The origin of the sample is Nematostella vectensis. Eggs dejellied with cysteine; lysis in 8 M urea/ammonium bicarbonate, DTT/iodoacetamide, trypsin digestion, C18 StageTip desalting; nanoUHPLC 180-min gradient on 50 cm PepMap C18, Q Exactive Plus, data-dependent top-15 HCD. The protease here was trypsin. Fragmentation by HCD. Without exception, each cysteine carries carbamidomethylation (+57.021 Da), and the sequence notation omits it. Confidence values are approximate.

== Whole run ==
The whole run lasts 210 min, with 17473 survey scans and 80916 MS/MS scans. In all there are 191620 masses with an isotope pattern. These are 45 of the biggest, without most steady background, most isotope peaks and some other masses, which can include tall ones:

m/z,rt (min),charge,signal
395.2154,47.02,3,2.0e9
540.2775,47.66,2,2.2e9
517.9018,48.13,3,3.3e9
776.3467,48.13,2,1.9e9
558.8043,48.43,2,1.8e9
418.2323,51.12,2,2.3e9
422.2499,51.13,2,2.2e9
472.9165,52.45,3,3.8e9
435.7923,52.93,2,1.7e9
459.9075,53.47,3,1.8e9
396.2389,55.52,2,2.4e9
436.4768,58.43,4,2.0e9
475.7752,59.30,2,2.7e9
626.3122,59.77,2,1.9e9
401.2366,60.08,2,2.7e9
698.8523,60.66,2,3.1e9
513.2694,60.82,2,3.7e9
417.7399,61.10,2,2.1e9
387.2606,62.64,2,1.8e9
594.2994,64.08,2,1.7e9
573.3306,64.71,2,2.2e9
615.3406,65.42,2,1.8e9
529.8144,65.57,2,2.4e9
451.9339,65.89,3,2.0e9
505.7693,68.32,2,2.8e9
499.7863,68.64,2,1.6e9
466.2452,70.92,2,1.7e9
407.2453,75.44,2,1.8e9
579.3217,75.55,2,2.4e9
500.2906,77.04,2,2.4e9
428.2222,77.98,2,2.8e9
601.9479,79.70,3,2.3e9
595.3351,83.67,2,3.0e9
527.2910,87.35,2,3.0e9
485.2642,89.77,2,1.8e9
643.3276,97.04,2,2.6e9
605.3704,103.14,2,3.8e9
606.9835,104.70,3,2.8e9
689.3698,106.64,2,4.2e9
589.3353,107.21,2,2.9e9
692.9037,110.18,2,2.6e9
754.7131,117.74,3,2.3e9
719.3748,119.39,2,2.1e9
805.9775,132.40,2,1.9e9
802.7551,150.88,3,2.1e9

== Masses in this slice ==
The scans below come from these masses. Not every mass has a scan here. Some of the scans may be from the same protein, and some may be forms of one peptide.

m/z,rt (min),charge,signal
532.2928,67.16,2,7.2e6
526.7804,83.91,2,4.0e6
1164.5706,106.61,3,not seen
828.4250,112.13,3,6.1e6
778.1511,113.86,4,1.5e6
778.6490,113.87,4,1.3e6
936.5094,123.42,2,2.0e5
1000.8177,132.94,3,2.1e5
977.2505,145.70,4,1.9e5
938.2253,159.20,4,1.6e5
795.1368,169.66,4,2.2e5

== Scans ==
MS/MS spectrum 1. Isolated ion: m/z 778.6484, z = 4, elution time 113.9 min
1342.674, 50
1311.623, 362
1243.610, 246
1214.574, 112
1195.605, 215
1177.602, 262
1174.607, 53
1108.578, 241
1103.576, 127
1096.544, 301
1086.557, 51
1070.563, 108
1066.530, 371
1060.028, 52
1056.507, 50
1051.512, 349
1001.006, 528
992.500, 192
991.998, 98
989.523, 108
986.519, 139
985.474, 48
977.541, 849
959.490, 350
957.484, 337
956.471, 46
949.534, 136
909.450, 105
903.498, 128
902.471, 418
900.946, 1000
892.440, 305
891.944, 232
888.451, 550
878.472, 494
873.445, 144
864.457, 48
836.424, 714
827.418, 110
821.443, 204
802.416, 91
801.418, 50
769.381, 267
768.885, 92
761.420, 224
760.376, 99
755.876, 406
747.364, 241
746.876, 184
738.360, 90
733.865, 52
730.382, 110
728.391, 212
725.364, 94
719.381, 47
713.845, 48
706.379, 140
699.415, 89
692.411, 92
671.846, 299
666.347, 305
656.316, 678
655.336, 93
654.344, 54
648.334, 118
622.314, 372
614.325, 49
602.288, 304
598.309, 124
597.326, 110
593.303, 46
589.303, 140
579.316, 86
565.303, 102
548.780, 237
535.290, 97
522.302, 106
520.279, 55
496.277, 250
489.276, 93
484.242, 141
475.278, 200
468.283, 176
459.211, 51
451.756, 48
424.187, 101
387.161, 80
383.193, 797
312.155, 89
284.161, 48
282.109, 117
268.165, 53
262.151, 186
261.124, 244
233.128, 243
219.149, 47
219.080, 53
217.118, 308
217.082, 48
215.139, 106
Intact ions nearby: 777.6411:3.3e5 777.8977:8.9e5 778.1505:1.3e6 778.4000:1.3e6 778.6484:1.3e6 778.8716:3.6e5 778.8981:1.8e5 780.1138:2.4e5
Hits:
1. GLTIHGLEGVMSLEDTLVFHAGTKPNESR at M+3: 99%
Annotation: 215.139: LT internal | 217.082: DT internal | 219.080: MS internal | 262.151: y2 | 459.211: LEDT internal | 489.276: b10^2+ | 522.302: b5 | 548.780: y10^2+ | 579.316: b6 | 589.303: b12-H2O^2+ | 598.309: b12^2+ | 602.288: y5 | 622.314: y11^2+ | 671.846: y12^2+ | 692.411: b7 | 719.381: b14^2+ | 728.391: y13^2+ | 730.382: y6 | 821.443: b8 | 827.418: b16^2+ | 836.424: y15^2+ | 878.472: b9 | 888.451: y8 | 891.944: y16-H2O^2+ | 892.440: y16-NH3^2+ | 900.946: y16^2+ | 957.484: y17^2+ | 959.490: y9 | 977.541: b10 | 991.998: y18-H2O^2+ | 992.500: y18-NH3^2+ | 1001.006: y18^2+ | 1066.530: y19^2+ | 1096.544: y10 | 1108.578: b11 | 1177.602: b12-H2O | 1195.605: b12 | 1243.610: y11 | 1342.674: y12

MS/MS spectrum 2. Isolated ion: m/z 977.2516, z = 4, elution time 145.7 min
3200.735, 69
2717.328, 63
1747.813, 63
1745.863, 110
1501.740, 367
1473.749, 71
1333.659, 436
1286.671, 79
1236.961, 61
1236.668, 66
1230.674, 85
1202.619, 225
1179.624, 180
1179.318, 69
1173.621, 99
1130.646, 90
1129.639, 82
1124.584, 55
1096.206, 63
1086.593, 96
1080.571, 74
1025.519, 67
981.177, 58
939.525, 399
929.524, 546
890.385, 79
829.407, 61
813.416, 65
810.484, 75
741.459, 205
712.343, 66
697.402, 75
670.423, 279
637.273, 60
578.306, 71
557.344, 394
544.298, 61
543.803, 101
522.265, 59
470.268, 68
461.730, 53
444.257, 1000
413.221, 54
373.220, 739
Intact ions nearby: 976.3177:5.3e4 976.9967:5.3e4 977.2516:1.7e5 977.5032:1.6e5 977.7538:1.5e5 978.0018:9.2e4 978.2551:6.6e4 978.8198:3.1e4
Hits:
1. RVIEAAGLEFSCPAPFPTTQGVQSMTSLGMALLAPTR at M+1: 90%
Annotation: 373.220: y3 | 413.221: PAPF internal | 444.257: y4 | 470.268: b9^2+ | 543.803: b10^2+ | 557.344: y5 | 578.306: b11-H2O^2+ | 670.423: y6 | 697.402: b7 | 741.459: y7 | 810.484: b8 | 929.524: y9 | 939.525: b9 | 1080.571: y21^2+ | 1086.593: b10 | 1129.639: y11 | 1130.646: y11 isotope | 1173.621: b11 | 1202.619: y23^2+ | 1230.674: y12 | 1286.671: y25^2+ | 1333.659: b12 | 1473.749: a14 | 1501.740: b14 | 1745.863: b16

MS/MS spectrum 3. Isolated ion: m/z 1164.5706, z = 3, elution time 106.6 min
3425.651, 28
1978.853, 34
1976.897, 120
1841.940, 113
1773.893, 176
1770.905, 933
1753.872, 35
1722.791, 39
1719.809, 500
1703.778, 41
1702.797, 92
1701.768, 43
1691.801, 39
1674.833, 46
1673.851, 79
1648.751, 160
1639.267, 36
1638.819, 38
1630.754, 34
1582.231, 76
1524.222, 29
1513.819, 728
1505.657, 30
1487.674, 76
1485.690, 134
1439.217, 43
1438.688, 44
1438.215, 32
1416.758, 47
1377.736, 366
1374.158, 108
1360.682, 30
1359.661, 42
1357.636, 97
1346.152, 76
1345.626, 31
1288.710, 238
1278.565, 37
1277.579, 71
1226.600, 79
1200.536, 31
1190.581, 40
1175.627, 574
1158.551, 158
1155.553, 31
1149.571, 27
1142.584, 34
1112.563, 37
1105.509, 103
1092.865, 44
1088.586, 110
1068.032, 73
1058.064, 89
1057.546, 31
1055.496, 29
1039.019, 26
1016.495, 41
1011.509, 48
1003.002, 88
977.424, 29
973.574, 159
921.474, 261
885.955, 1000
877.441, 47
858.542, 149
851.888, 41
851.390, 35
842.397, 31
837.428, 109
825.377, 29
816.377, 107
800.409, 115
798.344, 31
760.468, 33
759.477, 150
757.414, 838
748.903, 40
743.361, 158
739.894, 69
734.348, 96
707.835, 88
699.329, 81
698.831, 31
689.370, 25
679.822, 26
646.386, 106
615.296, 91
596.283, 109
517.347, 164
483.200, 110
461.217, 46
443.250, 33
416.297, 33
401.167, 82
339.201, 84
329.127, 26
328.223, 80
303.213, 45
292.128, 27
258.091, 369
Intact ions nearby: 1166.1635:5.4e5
Hits:
1. TLLDGDKGPNTGGMGAYAPCPQISDDVLETIKR at M+2: 99%
Annotation: 258.091: PC internal | 292.128: GAY internal | 303.213: y2 | 328.223: b3 | 329.127: APC internal | 339.201: PQI internal | 401.167: LDGD internal | 416.297: y3 | 443.250: b4 | 483.200: PCPQ internal | 517.347: y4 | 596.283: PCPQI internal | 615.296: b6 | 646.386: y5 | 698.831: b15-H2O^2+ | 699.329: b15-NH3^2+ | 707.835: b15^2+ | 734.348: b16-H2O^2+ | 743.361: b16^2+ | 748.903: y13-NH3^2+ | 757.414: y13^2+ | 759.477: y6 | 800.409: b8 | 816.377: b17-NH3^2+ | 837.428: y14^2+ | 851.390: b18-H2O^2+ | 851.888: b18-NH3^2+ | 858.542: y7 | 877.441: y15-NH3^2+ | 885.955: y15^2+ | 921.474: y16^2+ | 973.574: y8 | 1003.002: y17^2+ | 1011.509: b10 | 1088.586: y9 | 1112.563: b11 | 1175.627: y10 | 1226.600: b13 | 1288.710: y11 | 1357.636: b14 | 1374.158: y26^2+ | 1416.758: y12 | 1438.215: y27^2+ | 1485.690: b16 | 1513.819: y13 | 1524.222: y29^2+ | 1630.754: b17-H2O | 1648.751: b17 | 1673.851: y14 | 1691.801: a18 | 1701.768: b18-H2O | 1719.809: b18 | 1753.872: y15-NH3 | 1770.905: y15 | 1841.940: y16 | 1976.897: b20

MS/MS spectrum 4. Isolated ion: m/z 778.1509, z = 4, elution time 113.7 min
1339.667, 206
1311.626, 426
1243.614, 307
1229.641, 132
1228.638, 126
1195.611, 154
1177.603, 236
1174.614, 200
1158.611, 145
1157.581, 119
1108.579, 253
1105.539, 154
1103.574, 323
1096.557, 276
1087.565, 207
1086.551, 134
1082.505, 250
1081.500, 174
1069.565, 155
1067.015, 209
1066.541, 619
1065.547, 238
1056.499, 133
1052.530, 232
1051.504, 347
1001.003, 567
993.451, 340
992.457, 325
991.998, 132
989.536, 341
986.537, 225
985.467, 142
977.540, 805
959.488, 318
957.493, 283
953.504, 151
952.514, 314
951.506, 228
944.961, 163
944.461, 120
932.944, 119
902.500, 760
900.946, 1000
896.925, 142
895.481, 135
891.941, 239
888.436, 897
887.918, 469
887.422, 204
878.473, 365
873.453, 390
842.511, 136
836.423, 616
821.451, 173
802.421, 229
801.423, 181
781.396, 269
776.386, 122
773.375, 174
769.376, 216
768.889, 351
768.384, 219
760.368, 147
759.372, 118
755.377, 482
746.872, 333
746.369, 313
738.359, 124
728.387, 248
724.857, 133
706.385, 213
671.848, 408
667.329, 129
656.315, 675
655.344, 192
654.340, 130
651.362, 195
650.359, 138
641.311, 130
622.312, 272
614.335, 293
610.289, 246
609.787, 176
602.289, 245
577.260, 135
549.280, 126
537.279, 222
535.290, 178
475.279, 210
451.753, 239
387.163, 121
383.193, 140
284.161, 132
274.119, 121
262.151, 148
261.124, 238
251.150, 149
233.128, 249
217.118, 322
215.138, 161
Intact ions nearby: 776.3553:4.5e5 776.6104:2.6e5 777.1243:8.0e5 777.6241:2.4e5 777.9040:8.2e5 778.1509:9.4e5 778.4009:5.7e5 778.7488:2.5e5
Hits:
1. GLTIHGLEGVMSLEDTLVFHAGTKPNESR at M+1: 99%
Annotation: 262.151: y2 | 602.289: y5 | 622.312: y11^2+ | 671.848: y12^2+ | 728.387: y13^2+ | 821.451: b8 | 836.423: y15^2+ | 878.473: b9 | 891.941: y16-H2O^2+ | 900.946: y16^2+ | 957.493: y17^2+ | 959.488: y9 | 977.540: b10 | 991.998: y18-H2O^2+ | 1001.003: y18^2+ | 1096.557: y10 | 1108.579: b11 | 1177.603: b12-H2O | 1195.611: b12 | 1243.614: y11

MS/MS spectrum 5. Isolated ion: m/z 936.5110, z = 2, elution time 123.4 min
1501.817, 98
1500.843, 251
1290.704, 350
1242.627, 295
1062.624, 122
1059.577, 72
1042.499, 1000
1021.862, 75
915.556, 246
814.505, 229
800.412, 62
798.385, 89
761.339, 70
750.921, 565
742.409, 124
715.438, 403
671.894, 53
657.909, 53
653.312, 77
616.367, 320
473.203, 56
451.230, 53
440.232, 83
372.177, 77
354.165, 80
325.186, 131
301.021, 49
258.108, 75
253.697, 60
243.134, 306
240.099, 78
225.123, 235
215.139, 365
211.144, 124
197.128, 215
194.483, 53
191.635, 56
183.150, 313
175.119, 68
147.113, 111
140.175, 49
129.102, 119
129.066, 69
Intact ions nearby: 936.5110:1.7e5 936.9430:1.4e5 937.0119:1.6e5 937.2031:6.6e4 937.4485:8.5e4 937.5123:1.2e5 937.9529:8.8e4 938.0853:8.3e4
Hits:
1. ELEPLNNFTVVGAEVLK: 99%
Annotation: 129.066: GA internal | 129.102: y1-H2O | 147.113: y1 | 183.150: PL-CO internal | 211.144: PL internal | 215.139: a2 | 225.123: b2-H2O | 240.099: GAE-H2O internal | 243.134: b2 | 258.108: GAE internal | 325.186: PLN internal | 354.165: b3-H2O | 372.177: b3 | 616.367: y6 | 715.438: y7 | 742.409: y14-NH3^2+ | 750.921: y14^2+ | 814.505: y8 | 915.556: y9 | 1062.624: y10 | 1290.704: y12 | 1500.843: y14

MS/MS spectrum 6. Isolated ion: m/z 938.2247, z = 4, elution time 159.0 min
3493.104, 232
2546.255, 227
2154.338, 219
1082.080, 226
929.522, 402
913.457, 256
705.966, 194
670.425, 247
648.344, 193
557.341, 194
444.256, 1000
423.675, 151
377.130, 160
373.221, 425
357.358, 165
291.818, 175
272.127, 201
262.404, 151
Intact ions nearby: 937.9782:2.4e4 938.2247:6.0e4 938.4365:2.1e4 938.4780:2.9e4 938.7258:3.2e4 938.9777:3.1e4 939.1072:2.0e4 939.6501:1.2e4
Hits:
1. VIEAAGLEFSCPAPFPTTQGVQSMTSLGMALLAPTR at M+1: 60%
Annotation: 373.221: y3 | 444.256: y4 | 557.341: y5 | 670.425: y6 | 929.522: y9

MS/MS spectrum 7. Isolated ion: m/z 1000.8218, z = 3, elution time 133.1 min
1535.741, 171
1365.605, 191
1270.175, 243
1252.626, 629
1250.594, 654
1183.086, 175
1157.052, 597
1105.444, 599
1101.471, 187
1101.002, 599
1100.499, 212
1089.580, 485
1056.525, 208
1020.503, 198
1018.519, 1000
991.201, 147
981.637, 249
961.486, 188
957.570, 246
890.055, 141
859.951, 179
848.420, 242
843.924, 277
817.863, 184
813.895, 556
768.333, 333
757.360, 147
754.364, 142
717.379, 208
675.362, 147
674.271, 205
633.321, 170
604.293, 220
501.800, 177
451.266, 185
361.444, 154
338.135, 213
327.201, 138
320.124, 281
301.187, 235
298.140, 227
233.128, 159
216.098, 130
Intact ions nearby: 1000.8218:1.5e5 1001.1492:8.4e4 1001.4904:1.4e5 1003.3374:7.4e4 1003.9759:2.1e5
Hits:
1. AVDGMREEGCPYIGVLYAGIMLTSDGPK at M+1: 90%
Annotation: 301.187: y3 | 604.293: y6 | 674.271: b12-H2O^2+ | 717.379: y7 | 768.333: b14^2+ | 817.863: b15^2+ | 848.420: y8 | 961.486: y9 | 1018.519: y10 | 1056.525: y20^2+ | 1089.580: y11 | 1105.444: b10 | 1252.626: y12

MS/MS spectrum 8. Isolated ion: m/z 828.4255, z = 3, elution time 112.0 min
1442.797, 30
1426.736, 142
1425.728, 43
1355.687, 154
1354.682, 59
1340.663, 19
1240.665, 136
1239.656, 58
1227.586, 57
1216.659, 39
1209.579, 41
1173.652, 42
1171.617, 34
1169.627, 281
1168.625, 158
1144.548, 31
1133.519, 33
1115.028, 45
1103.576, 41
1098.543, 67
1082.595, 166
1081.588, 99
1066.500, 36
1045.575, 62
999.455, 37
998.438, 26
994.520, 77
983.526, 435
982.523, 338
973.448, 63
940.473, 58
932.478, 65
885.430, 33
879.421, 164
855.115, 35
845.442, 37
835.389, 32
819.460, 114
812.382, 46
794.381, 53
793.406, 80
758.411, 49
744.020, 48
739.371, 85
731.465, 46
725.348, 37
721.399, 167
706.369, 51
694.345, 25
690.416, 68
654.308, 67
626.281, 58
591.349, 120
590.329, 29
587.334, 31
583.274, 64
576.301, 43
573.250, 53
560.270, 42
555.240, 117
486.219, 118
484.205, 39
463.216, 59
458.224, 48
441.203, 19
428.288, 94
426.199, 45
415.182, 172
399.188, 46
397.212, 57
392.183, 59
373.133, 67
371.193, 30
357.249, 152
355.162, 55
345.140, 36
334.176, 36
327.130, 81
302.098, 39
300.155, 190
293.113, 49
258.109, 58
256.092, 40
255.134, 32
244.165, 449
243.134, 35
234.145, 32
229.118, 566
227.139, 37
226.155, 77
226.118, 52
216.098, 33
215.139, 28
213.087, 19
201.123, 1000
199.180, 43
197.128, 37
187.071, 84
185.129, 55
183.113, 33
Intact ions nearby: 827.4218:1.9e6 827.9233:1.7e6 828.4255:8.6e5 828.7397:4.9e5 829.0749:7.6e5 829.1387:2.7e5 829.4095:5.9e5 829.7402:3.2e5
Hits: unidentified
Part of the spectrum fits: DIADASVYEVYALPK, 2+, precursor 827.42. Ions: 229.118: b2 | 244.165: y2 | 300.155: b3 | 357.249: y3 | 415.182: b4 | 428.288: y4 | 486.219: b5 | 573.250: b6 | 591.349: y5 | 690.416: y6 | 819.460: y7 | 835.389: b8 | 982.523: y8 | 1081.588: y9 | 1168.625: y10 | 1239.656: y11 | 1354.682: y12 | 1425.728: y13

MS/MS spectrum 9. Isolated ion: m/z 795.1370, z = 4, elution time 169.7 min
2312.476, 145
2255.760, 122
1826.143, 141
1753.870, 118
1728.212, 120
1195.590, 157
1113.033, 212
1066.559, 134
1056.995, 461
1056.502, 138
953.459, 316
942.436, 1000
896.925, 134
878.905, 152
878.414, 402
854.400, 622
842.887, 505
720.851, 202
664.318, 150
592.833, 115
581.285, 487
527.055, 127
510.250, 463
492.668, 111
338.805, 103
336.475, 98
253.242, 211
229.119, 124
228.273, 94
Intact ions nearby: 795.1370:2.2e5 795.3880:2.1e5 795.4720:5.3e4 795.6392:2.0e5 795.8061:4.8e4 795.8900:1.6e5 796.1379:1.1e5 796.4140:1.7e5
Hits:
1. NRVDFDMAVHAALEDAQVELVCLAGFMR: 90%
Annotation: 229.119: VE internal | 510.250: y4 | 581.285: y5 | 664.318: b12^2+ | 720.851: b13^2+ | 842.887: b15^2+ | 854.400: y7 | 878.414: b16^2+ | 942.436: b17^2+ | 953.459: y8 | 1056.502: b19^2+ | 1056.995: y19-NH3^2+ | 1066.559: y9 | 1113.033: b20^2+ | 1195.590: y10

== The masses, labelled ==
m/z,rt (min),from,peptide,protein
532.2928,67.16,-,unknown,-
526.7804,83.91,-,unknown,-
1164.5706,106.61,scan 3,TLLDGDKGPNTGGMGAYAPCPQISDDVLETIKR at M+2,Trifunctional purine biosynthetic protein adenosine-3 (A7SD96)
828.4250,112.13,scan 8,unknown,-
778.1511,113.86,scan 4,GLTIHGLEGVMSLEDTLVFHAGTKPNESR at M+1,Trifunctional purine biosynthetic protein adenosine-3 (A7SD96)
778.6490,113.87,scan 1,GLTIHGLEGVMSLEDTLVFHAGTKPNESR at M+3,Trifunctional purine biosynthetic protein adenosine-3 (A7SD96)
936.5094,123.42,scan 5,ELEPLNNFTVVGAEVLK,PH domain-containing protein (A7RY68)
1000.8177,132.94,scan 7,AVDGMREEGCPYIGVLYAGIMLTSDGPK at M+1,Trifunctional purine biosynthetic protein adenosine-3 (A7SD96)
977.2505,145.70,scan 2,RVIEAAGLEFSCPAPFPTTQGVQSMTSLGMALLAPTR at M+1,Trifunctional purine biosynthetic protein adenosine-3 (A7SD96)
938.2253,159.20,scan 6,VIEAAGLEFSCPAPFPTTQGVQSMTSLGMALLAPTR at M+1 (uncertain),"Trifunctional purine biosynthetic protein adenosine-3 (A7SD96), if the peptide is right"
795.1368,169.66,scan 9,NRVDFDMAVHAALEDAQVELVCLAGFMR,Trifunctional purine biosynthetic protein adenosine-3 (A7SD96)

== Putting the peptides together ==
- Scans 1, 2, 3, 4, 7 and 9: 5 peptides of Trifunctional purine biosynthetic protein adenosine-3 (NEMVEDRAFT_v1g114087, A7SD96). These scans cover residues 222-254, 260-287, 353-381, 630-666 and 884-911 of its 1022 residues. Scan 6 may belong here too.